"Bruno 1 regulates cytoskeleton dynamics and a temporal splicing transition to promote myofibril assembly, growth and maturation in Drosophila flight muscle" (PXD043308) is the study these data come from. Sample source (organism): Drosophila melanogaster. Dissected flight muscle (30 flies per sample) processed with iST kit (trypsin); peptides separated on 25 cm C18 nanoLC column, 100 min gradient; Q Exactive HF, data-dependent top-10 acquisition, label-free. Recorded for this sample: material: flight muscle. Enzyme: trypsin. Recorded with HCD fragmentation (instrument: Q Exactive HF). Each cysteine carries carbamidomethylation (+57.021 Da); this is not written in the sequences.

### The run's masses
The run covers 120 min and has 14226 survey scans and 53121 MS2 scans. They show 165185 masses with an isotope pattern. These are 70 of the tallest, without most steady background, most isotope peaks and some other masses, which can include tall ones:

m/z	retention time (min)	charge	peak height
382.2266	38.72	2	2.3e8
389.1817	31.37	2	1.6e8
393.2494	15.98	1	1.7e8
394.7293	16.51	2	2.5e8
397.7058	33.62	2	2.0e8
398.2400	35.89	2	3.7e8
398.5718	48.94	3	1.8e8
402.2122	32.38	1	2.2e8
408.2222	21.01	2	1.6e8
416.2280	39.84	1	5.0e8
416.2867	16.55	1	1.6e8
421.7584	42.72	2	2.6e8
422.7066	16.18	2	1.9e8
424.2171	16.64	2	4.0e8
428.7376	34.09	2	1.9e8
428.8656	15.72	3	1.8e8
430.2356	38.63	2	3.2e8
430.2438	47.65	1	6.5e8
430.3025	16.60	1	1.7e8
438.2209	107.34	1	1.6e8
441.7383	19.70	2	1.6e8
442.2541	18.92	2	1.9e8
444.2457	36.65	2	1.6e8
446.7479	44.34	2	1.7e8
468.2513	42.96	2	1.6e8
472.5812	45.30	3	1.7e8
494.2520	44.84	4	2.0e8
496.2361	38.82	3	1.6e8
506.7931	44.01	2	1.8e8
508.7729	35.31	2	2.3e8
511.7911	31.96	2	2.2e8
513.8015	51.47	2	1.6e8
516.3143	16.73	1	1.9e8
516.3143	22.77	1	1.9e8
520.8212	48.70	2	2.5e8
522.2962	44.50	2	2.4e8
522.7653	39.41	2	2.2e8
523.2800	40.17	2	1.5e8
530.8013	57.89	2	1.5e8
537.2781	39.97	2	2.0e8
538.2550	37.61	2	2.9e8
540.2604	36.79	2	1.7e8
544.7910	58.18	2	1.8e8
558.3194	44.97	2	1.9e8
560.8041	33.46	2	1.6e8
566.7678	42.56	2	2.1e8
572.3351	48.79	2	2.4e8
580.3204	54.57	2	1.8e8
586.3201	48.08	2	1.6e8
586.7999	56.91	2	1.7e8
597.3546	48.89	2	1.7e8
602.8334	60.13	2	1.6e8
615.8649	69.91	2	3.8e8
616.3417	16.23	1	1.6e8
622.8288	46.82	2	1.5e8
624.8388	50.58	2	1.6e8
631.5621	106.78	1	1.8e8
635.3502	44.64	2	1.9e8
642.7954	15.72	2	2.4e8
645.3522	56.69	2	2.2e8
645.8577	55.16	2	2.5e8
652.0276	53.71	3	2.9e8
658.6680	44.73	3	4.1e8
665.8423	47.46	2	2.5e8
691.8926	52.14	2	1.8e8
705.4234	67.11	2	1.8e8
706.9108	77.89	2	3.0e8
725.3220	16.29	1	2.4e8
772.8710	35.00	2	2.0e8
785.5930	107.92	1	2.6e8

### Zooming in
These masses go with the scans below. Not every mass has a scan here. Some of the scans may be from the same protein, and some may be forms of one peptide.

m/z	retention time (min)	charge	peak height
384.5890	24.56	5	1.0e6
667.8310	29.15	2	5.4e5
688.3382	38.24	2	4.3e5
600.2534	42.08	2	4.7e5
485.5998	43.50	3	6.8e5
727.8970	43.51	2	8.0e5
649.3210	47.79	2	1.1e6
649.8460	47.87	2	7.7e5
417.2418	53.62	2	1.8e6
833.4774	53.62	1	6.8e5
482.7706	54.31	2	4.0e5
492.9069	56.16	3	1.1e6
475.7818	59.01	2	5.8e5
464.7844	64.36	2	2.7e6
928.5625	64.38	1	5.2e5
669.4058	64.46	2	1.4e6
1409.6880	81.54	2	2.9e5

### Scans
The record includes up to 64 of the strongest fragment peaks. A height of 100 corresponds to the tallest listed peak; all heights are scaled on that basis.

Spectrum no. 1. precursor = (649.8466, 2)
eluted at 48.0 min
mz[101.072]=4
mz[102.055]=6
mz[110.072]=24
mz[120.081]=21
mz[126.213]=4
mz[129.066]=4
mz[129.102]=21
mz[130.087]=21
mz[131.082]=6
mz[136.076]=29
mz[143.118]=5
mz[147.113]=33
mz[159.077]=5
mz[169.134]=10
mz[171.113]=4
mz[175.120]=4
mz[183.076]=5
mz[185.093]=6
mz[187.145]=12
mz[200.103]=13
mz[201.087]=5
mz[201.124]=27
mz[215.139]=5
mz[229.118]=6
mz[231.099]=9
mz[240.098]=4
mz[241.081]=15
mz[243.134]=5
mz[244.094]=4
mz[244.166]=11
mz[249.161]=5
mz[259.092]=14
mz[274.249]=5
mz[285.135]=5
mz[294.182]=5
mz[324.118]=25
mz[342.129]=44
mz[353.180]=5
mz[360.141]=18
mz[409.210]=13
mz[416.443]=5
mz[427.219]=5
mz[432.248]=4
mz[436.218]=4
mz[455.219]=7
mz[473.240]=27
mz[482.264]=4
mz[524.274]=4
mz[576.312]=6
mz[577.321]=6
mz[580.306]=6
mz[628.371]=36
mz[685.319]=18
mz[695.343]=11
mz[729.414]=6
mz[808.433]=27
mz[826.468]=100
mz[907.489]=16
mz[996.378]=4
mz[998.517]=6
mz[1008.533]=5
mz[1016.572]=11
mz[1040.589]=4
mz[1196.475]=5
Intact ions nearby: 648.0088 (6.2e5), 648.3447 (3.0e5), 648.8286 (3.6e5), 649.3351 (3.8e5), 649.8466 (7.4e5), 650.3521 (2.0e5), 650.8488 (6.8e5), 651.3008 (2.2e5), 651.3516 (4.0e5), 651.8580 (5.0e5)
Fragment ions: 147.11 -> y1 +K; 432.25 -> y4 +EGV; 628.37 -> y6 +PV; 729.41 -> y7 +T; 826.47 -> y8 +P; 1040.59 -> y10 +TI; 259.09 -> b2 +EE; 360.14 -> b3 +T; 129.10 -> y1-18; 130.09 -> y1-17; 241.08 -> b2-18; 342.13 -> b3-18; 455.22 -> b4-18; 102.06 -> a1; 231.10 -> a2; 187.15 -> internal TI-28; 201.12 -> internal VE-28; 215.14 -> internal TI; 229.12 -> internal VE; 427.22 -> internal TPVE; 482.26 -> internal PVEGV; 524.27 -> internal PTPVE
Likeliest peptide: EETIPTPVEGVK (very high)

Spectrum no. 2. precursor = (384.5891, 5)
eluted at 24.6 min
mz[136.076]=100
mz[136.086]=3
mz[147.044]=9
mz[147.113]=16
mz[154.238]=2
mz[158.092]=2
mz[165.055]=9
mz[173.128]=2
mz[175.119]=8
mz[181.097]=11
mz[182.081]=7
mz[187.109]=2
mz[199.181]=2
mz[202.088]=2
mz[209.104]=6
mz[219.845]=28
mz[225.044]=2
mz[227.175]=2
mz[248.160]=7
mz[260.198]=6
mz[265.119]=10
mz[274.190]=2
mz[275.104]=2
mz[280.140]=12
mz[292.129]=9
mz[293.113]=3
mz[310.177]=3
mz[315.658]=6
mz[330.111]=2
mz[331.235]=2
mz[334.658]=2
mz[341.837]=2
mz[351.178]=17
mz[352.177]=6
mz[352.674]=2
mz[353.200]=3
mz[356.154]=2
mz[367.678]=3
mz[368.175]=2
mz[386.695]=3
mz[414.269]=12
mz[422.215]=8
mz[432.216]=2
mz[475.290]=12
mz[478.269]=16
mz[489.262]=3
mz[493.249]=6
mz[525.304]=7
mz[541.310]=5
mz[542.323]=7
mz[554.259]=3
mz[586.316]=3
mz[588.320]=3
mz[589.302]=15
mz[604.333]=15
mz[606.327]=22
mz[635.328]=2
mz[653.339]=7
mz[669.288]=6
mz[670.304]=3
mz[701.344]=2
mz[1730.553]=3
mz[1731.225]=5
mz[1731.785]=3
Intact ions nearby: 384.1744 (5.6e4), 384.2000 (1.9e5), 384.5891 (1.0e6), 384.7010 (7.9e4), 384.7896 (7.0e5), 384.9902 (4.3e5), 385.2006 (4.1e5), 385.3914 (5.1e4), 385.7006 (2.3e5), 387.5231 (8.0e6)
Fragment ions: no ion series assigned
Likeliest peptide: none found

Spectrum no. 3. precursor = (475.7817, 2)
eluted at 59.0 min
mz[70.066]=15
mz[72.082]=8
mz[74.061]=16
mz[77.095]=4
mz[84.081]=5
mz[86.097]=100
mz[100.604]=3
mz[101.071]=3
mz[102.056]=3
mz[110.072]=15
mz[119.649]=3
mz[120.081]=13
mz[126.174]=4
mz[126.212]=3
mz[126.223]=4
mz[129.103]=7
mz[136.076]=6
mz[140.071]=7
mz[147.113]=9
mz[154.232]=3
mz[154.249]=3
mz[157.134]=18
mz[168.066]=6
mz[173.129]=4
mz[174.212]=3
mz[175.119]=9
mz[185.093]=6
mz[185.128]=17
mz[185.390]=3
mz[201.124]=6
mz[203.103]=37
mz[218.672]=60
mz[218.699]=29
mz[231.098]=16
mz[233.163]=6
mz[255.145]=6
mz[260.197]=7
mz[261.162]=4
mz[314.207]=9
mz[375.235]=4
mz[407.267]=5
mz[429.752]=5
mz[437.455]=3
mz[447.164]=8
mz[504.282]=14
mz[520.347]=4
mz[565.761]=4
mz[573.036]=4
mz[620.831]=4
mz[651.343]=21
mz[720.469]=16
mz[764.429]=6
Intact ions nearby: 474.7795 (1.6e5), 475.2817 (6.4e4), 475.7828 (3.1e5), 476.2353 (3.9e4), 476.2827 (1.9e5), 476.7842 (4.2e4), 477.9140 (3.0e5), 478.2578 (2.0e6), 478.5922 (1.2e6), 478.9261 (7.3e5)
Fragment ions: 147.11 -> y1 +K; 260.20 -> y2 +L; 407.27 -> y3 +F; 520.35 -> y4 +L; 720.47 -> y6 +SL; 231.10 -> b2 +TE; 129.10 -> y1-18; 74.06 -> a1; 203.10 -> a2; 314.21 -> internal SLL; 84.08 -> imm K-17; 86.10 -> imm L/I; 102.06 -> imm E; 120.08 -> imm F
Likeliest peptide: TESLLFLK (very high)

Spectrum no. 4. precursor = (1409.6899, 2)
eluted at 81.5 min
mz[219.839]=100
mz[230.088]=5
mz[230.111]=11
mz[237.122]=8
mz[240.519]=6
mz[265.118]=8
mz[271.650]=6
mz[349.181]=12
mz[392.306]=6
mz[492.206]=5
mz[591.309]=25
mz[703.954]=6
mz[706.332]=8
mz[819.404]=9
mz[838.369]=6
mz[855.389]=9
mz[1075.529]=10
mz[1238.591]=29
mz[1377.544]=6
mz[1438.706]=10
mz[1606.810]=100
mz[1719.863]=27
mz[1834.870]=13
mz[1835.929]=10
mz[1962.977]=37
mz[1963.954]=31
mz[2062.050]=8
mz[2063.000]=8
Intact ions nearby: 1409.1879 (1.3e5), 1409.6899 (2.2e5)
Fragment ions: 349.18 -> y3 +SSR; 591.31 -> y5 +EL; 706.33 -> y6 +D; 1075.53 -> y9 +QQL; 1238.59 -> y10 +Y; 1438.71 -> y12 +SI; 1606.81 -> y14 +PA; 1719.86 -> y15 +L; 1962.98 -> y18 +GAD; 2062.05 -> y19 +V; 265.12 -> b2 +TY; 855.39 -> b7; 838.37 -> b7-17; 237.12 -> a2; 492.21 -> internal FESQ
Likeliest peptide: TYFESQVGADLPASIYQQLDELSSR isolated at M+1 (high)

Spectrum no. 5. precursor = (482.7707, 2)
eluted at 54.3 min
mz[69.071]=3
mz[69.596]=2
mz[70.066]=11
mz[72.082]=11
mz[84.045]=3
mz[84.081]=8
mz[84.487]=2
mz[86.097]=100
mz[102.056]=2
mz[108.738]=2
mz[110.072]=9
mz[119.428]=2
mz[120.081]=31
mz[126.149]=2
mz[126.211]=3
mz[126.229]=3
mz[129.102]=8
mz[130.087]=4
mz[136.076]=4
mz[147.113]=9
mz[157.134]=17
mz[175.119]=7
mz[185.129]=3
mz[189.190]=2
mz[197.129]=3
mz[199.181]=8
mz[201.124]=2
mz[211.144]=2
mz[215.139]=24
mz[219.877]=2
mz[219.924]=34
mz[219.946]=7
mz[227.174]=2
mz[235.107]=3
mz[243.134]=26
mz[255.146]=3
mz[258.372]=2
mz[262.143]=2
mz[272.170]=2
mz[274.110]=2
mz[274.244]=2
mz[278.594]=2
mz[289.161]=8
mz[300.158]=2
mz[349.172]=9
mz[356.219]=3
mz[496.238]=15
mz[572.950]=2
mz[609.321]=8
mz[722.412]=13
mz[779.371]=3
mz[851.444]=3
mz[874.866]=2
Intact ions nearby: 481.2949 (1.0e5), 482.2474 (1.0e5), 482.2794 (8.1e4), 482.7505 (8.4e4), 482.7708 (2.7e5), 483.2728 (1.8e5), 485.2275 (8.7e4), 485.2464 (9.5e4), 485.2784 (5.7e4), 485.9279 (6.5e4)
Fragment ions: 147.11 -> y1 +K; 262.14 -> y2 +D; 349.17 -> y3 +S; 496.24 -> y4 +F; 609.32 -> y5 +I; 722.41 -> y6 +I; 851.44 -> y7 +E; 243.13 -> b2 +IE; 356.22 -> b3 +I; 129.10 -> y1-18; 130.09 -> y1-17; 215.14 -> a2; 199.18 -> internal II-28; 227.17 -> internal II; 235.11 -> internal FS; 84.05 -> imm E-18; 84.08 -> imm K-17; 86.10 -> imm L/I; 102.06 -> imm E; 120.08 -> imm F
Likeliest peptide: IEIIFSDK (very high)

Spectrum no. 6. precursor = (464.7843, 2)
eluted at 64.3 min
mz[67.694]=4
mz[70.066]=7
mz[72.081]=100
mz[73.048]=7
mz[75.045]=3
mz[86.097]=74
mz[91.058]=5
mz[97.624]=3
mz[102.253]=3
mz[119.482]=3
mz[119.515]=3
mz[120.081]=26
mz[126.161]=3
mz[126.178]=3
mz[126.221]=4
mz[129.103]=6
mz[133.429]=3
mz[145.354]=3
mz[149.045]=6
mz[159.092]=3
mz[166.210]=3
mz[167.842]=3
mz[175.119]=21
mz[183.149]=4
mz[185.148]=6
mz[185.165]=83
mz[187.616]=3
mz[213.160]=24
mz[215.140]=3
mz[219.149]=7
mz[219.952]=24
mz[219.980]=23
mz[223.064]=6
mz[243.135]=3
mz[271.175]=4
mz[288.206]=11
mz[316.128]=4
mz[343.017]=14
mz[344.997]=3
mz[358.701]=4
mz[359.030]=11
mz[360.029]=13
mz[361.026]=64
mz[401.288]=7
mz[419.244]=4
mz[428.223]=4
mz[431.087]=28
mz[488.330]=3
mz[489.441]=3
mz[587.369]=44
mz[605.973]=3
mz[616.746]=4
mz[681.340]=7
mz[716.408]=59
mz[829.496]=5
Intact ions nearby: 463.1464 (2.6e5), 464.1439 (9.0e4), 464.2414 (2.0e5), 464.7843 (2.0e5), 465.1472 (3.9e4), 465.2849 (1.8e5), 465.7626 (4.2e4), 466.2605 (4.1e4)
Fragment ions: 175.12 -> y1 +R; 288.21 -> y2 +L; 401.29 -> y3 +I; 587.37 -> y4 +W; 716.41 -> y5 +E; 829.50 -> y6 +L; 213.16 -> b2 +VL; 271.18 -> y2-17; 185.17 -> a2; 215.14 -> internal LE-28; 243.14 -> internal LE; 316.13 -> internal EW; 72.08 -> imm V; 86.10 -> imm L/I; 159.09 -> imm W
Likeliest peptide: VLEWILR (very high)

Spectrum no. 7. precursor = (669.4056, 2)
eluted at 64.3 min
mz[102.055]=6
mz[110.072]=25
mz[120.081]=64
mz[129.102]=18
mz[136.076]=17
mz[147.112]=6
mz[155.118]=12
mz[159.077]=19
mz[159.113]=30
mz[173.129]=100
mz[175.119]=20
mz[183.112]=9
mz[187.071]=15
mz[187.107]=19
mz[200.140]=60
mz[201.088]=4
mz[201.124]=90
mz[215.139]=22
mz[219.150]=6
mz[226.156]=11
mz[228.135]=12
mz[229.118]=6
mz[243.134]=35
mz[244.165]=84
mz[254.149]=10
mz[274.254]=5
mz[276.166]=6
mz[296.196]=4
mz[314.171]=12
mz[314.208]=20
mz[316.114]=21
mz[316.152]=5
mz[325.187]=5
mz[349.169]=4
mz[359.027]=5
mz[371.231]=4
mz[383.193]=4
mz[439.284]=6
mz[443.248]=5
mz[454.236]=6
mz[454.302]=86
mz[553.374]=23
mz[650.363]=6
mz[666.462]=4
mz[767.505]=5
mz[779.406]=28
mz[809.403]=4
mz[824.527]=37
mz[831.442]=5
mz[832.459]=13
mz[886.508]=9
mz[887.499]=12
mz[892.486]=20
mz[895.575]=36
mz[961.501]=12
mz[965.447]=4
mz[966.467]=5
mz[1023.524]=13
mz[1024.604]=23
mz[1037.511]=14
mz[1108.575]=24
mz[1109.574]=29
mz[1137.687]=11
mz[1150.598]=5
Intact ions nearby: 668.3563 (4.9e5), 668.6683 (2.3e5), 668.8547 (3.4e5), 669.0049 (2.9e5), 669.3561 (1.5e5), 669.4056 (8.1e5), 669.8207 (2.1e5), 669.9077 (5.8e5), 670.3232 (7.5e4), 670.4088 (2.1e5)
Fragment ions: 147.11 -> y1 +K; 244.17 -> y2 +P; 454.30 -> y4 +PL; 553.37 -> y5 +V; 666.46 -> y6 +I; 767.51 -> y7 +T; 824.53 -> y8 +G; 1024.60 -> y10 +EA; 1137.69 -> y11 +L; 201.12 -> b2 +SL; 314.21 -> b3 +L; 443.25 -> b4 +E; 129.10 -> y1-18; 226.16 -> y2-18; 439.28 -> y9-18^2; 183.11 -> b2-18; 296.20 -> b3-18; 173.13 -> a2; 159.08 -> internal GT; 201.09 -> internal EA; 215.14 -> internal TI; 243.13 -> internal LE; 314.17 -> internal LEA; 371.23 -> internal GTIV; 102.06 -> imm E
Likeliest peptide: SLLEAGTIVPLPK (very high)

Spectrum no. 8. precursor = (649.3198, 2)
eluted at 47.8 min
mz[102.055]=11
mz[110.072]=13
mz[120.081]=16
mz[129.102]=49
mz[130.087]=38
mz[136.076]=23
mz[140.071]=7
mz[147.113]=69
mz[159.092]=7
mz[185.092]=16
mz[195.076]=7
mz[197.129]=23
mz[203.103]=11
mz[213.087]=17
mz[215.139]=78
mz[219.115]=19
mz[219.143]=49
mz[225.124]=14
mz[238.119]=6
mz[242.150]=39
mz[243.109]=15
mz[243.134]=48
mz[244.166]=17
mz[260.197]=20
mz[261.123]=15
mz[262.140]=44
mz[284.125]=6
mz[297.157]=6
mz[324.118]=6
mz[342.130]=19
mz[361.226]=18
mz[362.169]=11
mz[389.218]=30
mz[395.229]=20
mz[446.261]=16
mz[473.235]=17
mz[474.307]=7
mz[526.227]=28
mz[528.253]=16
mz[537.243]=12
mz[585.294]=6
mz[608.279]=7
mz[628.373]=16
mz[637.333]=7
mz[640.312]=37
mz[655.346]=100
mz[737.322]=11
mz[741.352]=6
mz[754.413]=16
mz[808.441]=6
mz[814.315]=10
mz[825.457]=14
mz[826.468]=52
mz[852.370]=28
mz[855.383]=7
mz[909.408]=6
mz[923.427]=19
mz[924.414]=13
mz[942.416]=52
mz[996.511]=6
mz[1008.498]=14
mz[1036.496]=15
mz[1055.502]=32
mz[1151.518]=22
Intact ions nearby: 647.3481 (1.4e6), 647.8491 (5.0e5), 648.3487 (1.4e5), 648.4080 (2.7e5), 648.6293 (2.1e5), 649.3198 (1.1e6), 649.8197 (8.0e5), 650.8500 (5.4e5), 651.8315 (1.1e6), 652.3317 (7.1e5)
Fragment ions: 147.11 -> y1 +K; 395.23 -> y3 +TF; 655.35 -> y5 +PY; 754.41 -> y6 +V; 825.46 -> y7 +A; 996.51 -> y9 +GN; 129.10 -> y1-18; 130.09 -> y1-17; 637.33 -> y5-18; 213.09 -> b2-18; 284.13 -> b3-18; 526.23 -> b6-18; 102.06 -> a1; 203.10 -> a2; 640.31 -> parent-18^2; 243.11 -> internal AGN; 362.17 -> internal PYT; 120.08 -> imm F; 136.08 -> imm Y
Likeliest peptide: ETAGNAVPYTFK (high)

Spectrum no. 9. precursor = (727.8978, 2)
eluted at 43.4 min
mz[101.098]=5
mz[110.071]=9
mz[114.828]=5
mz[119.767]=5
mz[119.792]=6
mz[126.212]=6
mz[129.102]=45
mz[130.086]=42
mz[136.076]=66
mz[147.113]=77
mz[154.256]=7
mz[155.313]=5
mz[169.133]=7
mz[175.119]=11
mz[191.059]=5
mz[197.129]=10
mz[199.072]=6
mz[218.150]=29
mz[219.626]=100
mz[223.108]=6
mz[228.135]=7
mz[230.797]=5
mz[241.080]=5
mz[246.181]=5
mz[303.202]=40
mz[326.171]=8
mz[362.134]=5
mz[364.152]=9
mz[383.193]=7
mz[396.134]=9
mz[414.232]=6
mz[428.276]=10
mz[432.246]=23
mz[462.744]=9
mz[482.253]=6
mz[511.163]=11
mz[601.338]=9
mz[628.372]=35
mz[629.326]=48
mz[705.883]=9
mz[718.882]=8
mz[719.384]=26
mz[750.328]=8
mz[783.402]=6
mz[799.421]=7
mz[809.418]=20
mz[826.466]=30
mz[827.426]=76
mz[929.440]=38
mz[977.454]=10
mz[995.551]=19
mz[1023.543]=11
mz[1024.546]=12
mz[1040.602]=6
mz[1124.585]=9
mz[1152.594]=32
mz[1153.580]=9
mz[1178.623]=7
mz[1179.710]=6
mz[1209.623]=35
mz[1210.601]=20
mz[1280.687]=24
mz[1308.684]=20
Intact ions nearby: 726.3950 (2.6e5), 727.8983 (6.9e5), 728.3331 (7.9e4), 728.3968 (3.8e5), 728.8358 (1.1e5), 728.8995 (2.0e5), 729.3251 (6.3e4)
Relative to scan 1, this peptide measures about 156.10 Da heavier. Recurring here: scan 1's y1, y4, y6, y8 and y10.
Fragment ions: 147.11 -> y1 +K; 246.18 -> y2 +V; 303.20 -> y3 +G; 432.25 -> y4 +E; 628.37 -> y6 +PV; 826.47 -> y8 +PT; 1040.60 -> y10 +TI; 629.33 -> b5; 827.43 -> b7 +PT; 462.74 -> b8^2 +P; 1023.54 -> b9 +V; 1152.59 -> b10 +E; 1209.62 -> b11 +G; 1308.68 -> b12 +V; 129.10 -> y1-18; 130.09 -> y1-17; 414.23 -> y4-18; 1280.69 -> y12-18; 809.42 -> b7-18; 995.55 -> a9; 719.38 -> parent-17^2; 169.13 -> internal PV-28; 197.13 -> internal PV; 326.17 -> internal PVE; 383.19 -> internal PVEG; 1024.55 -> b9+i
Likeliest peptide: REETIPTPVEGVK (very high)

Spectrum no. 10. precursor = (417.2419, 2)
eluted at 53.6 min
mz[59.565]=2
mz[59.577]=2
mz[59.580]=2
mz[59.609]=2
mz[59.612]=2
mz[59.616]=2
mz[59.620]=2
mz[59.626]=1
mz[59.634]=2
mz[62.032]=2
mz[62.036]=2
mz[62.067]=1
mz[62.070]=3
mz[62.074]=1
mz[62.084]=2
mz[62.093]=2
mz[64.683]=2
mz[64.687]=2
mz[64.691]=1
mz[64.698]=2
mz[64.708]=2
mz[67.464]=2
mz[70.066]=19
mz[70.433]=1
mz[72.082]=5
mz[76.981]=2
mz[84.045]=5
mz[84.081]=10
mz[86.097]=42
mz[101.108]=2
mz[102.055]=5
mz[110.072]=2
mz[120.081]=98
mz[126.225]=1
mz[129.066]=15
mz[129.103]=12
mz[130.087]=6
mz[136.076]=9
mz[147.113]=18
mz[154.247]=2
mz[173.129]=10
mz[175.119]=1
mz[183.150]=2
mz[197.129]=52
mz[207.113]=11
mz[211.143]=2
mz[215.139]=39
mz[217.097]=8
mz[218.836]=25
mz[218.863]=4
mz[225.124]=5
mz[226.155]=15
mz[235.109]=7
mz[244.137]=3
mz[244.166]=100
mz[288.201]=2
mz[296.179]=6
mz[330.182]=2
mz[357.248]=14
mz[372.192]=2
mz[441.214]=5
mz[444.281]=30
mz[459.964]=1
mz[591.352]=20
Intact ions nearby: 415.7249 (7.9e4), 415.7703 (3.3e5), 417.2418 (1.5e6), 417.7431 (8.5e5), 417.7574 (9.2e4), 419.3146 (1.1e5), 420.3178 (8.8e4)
Fragment ions: 147.11 -> y1 +K; 244.17 -> y2 +P; 357.25 -> y3 +L; 444.28 -> y4 +S; 591.35 -> y5 +F; 296.18 -> y5^2; 129.10 -> y1-18; 130.09 -> y1-17; 226.16 -> y2-18; 225.12 -> b2-18; 372.19 -> b3-18; 102.06 -> a1; 215.14 -> a2; 183.15 -> internal LP-28; 207.11 -> internal FS-28; 211.14 -> internal LP; 217.10 -> internal FS-18; 235.11 -> internal FS; 70.07 -> imm P; 84.05 -> imm E-18; 84.08 -> imm K-17; 86.10 -> imm L/I; 101.11 -> imm K; 120.08 -> imm F
Likeliest peptide: EIFSLPK (very high)

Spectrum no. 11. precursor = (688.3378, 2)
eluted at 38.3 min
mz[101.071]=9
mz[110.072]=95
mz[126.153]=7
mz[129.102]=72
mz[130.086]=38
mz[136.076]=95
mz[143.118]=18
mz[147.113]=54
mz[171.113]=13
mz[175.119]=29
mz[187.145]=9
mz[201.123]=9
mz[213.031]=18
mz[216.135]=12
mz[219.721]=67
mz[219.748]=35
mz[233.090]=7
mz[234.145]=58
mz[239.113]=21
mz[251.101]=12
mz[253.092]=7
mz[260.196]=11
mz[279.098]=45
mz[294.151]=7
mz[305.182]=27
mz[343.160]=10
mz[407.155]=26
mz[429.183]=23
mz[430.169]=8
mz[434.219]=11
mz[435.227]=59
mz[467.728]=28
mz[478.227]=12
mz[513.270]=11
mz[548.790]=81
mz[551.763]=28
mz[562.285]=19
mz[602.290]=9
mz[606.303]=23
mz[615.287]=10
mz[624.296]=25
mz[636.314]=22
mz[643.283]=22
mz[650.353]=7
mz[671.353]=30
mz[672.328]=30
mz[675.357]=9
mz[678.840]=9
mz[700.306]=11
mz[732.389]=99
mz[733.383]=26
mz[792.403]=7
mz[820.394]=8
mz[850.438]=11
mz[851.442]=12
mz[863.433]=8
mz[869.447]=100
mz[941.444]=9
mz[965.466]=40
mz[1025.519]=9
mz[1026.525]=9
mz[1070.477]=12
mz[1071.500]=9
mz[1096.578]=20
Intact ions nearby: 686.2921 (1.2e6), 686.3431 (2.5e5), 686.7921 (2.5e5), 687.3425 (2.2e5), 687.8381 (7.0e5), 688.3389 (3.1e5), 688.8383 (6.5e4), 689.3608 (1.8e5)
Fragment ions: 147.11 -> y1 +K; 234.15 -> y2 +S; 305.18 -> y3 +A; 434.22 -> y4 +E; 562.29 -> y5 +Q; 675.36 -> y6 +L; 732.39 -> y7 +G; 869.45 -> y8 +H; 435.23 -> y8^2; 513.27 -> y10^2 +GV; 1096.58 -> y11 +A; 548.79 -> y11^2; 606.30 -> y12^2 +D; 279.10 -> b2 +YD; 407.16 -> b4 +AG; 643.28 -> b6 +VH; 700.31 -> b7 +G; 941.44 -> b9 +LQ; 1070.48 -> b10 +E; 129.10 -> y1-18; 130.09 -> y1-17; 216.14 -> y2-18; 851.44 -> y8-18; 251.10 -> a2; 615.29 -> a6; 678.84 -> parent-18^2; 143.12 -> internal GL-28; 171.11 -> internal GL; 343.16 -> internal DAGV; 101.07 -> imm Q; 110.07 -> imm H; 136.08 -> imm Y
Likeliest peptide: YDAGVHGLQEASK isolated at M+1 (very high)

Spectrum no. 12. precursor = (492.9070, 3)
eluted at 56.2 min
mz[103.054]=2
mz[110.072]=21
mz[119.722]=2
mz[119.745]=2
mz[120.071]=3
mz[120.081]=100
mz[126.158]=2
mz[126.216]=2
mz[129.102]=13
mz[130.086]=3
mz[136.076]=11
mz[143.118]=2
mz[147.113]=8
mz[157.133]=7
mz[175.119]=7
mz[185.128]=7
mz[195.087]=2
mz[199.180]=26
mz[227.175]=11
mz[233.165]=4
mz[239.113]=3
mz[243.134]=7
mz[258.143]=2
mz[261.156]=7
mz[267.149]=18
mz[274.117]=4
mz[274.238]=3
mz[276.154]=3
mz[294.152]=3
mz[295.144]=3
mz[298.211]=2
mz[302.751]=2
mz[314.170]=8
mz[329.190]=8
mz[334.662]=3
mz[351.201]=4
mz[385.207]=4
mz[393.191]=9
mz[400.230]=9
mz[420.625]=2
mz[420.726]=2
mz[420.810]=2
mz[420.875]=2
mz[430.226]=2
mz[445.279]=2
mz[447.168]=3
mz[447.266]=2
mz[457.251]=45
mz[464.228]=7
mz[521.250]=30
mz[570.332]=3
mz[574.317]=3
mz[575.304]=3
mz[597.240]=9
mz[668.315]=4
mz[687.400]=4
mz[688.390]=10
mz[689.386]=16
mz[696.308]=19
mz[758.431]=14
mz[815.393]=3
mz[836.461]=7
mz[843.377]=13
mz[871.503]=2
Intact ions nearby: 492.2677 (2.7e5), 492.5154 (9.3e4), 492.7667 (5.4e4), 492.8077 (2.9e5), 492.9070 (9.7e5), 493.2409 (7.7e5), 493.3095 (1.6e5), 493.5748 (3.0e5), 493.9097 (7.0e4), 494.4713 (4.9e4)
Fragment ions: 175.12 -> y1 +R; 393.19 -> y3 +AM(+15.99); 464.23 -> y4 +A; 521.25 -> y5 +G; 597.24 -> b5; 696.31 -> b6 +V; 843.38 -> b7 +F; 329.19 -> y3-64; 400.23 -> y4-64; 457.25 -> y5-64; 570.33 -> y6-64; 274.12 -> a2; 668.32 -> a6; 110.07 -> imm H; 120.08 -> imm F
Likeliest peptide: DWTHGVFIGAAM(+15.99)R (very high)
Apparently also in the isolation window: LLALEALNK, 2+, precursor 492.81. Ions: 147.11 -> y1; 227.18 -> b2; 261.16 -> y2; 298.21 -> b3; 445.28 -> y4; 574.32 -> y5; 687.40 -> y6

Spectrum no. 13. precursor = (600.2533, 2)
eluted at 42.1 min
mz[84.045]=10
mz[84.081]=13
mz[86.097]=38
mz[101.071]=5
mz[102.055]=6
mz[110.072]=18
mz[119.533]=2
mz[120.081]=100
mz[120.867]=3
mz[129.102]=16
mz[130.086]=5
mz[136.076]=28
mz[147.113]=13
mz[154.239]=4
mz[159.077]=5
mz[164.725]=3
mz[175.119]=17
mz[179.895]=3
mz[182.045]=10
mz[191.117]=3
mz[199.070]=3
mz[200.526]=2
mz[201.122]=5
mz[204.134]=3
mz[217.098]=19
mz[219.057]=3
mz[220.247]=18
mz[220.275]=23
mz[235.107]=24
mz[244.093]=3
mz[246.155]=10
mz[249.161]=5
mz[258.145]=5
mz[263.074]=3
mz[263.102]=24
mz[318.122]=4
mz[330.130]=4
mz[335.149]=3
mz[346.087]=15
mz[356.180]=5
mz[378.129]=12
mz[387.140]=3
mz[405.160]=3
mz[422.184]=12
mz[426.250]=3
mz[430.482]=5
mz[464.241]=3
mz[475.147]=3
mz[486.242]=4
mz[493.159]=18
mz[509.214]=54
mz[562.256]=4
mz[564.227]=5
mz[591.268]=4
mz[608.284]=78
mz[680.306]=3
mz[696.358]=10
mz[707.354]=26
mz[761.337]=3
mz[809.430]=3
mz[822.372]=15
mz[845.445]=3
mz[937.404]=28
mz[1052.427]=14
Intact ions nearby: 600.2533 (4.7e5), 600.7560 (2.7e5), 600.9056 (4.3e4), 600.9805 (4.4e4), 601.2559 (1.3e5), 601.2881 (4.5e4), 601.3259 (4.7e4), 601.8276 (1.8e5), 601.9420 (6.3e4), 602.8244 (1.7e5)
Fragment ions: 175.12 -> y1 +R; 335.15 -> y2 +C; 422.18 -> y3 +S; 509.21 -> y4 +S; 608.28 -> y5 +V; 707.35 -> y6 +V; 822.37 -> y7 +D; 937.40 -> y8 +D; 1052.43 -> y9 +D; 263.10 -> b2 +FD; 378.13 -> b3 +D; 493.16 -> b4 +D; 318.12 -> y2-17; 405.16 -> y3-17; 475.15 -> b4-18; 235.11 -> a2; 330.13 -> internal DDV; 346.09 -> internal DDD; 120.08 -> imm F
Likeliest peptide: FDDDVVSSCR (very high)

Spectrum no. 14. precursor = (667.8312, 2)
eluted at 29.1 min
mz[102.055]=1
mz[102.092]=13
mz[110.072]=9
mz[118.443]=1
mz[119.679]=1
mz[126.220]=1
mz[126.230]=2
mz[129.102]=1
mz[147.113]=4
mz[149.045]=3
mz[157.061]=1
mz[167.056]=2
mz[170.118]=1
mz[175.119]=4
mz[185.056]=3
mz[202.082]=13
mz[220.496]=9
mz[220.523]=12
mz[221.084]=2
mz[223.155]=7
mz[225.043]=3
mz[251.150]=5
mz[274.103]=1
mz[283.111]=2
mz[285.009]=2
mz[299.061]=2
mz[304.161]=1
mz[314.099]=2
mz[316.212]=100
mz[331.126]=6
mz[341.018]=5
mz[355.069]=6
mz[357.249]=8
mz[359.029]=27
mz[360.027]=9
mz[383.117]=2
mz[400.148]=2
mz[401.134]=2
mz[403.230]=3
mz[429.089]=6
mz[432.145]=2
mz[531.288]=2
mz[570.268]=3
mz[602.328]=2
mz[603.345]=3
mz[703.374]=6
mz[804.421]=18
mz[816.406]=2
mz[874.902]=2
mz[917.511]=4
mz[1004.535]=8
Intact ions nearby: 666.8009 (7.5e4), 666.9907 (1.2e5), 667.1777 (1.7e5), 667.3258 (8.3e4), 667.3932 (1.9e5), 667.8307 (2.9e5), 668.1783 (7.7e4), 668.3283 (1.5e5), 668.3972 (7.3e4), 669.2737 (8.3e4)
Fragment ions: 147.11 -> y1 +K; 403.23 -> y4 +GAQ; 531.29 -> y5 +Q; 602.33 -> y6 +A; 703.37 -> y7 +T; 804.42 -> y8 +T; 917.51 -> y9 +I; 1004.54 -> y10 +S; 202.08 -> b2 +SN; 331.13 -> b3 +E; 129.10 -> y1-18; 185.06 -> b2-17; 314.10 -> b3-17; 400.15 -> b4-18; 401.13 -> b4-17; 102.06 -> imm E
Likeliest peptide: SNESITTAQGAQK (very high)

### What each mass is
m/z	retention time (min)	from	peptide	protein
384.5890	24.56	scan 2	no label	-
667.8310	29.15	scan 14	SNESITTAQGAQK	Usp7
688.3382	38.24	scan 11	YDAGVHGLQEASK isolated at M+1	Usp7
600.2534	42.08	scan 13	FDDDVVSSCR	Usp7
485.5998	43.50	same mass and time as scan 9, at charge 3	REETIPTPVEGVK	Pepck1
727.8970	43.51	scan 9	REETIPTPVEGVK	Pepck1
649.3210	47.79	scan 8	ETAGNAVPYTFK	Usp7
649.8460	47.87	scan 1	EETIPTPVEGVK	Pepck1
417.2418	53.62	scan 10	EIFSLPK	Pepck1
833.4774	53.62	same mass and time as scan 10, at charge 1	EIFSLPK	Pepck1
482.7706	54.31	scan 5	IEIIFSDK	Usp7
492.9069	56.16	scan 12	DWTHGVFIGAAM(+15.99)R	Pepck1
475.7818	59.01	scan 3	TESLLFLK	Usp7
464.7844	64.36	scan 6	VLEWILR	Pepck1
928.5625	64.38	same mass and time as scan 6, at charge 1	VLEWILR	Pepck1
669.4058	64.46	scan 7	SLLEAGTIVPLPK	Pepck1
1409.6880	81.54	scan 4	TYFESQVGADLPASIYQQLDELSSR isolated at M+1	Pepck1

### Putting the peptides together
- Scans 1, 4, 6, 7, 9, 10 and 12: 7 peptides of Phosphoenolpyruvate carboxykinase [GTP] (Pepck1, P20007). These scans cover residues 84-96, 124-136, 475-487, 560-566, 601-607 and 619-643 of its 647 residues.
- Scans 3, 5, 8, 11, 13 and 14: 6 peptides of Ubiquitin carboxyl-terminal hydrolase 7 (Usp7, Q9VYQ8). These scans cover residues 406-418, 506-515, 705-712, 815-822, 869-880 and 988-1000 of its 1129 residues.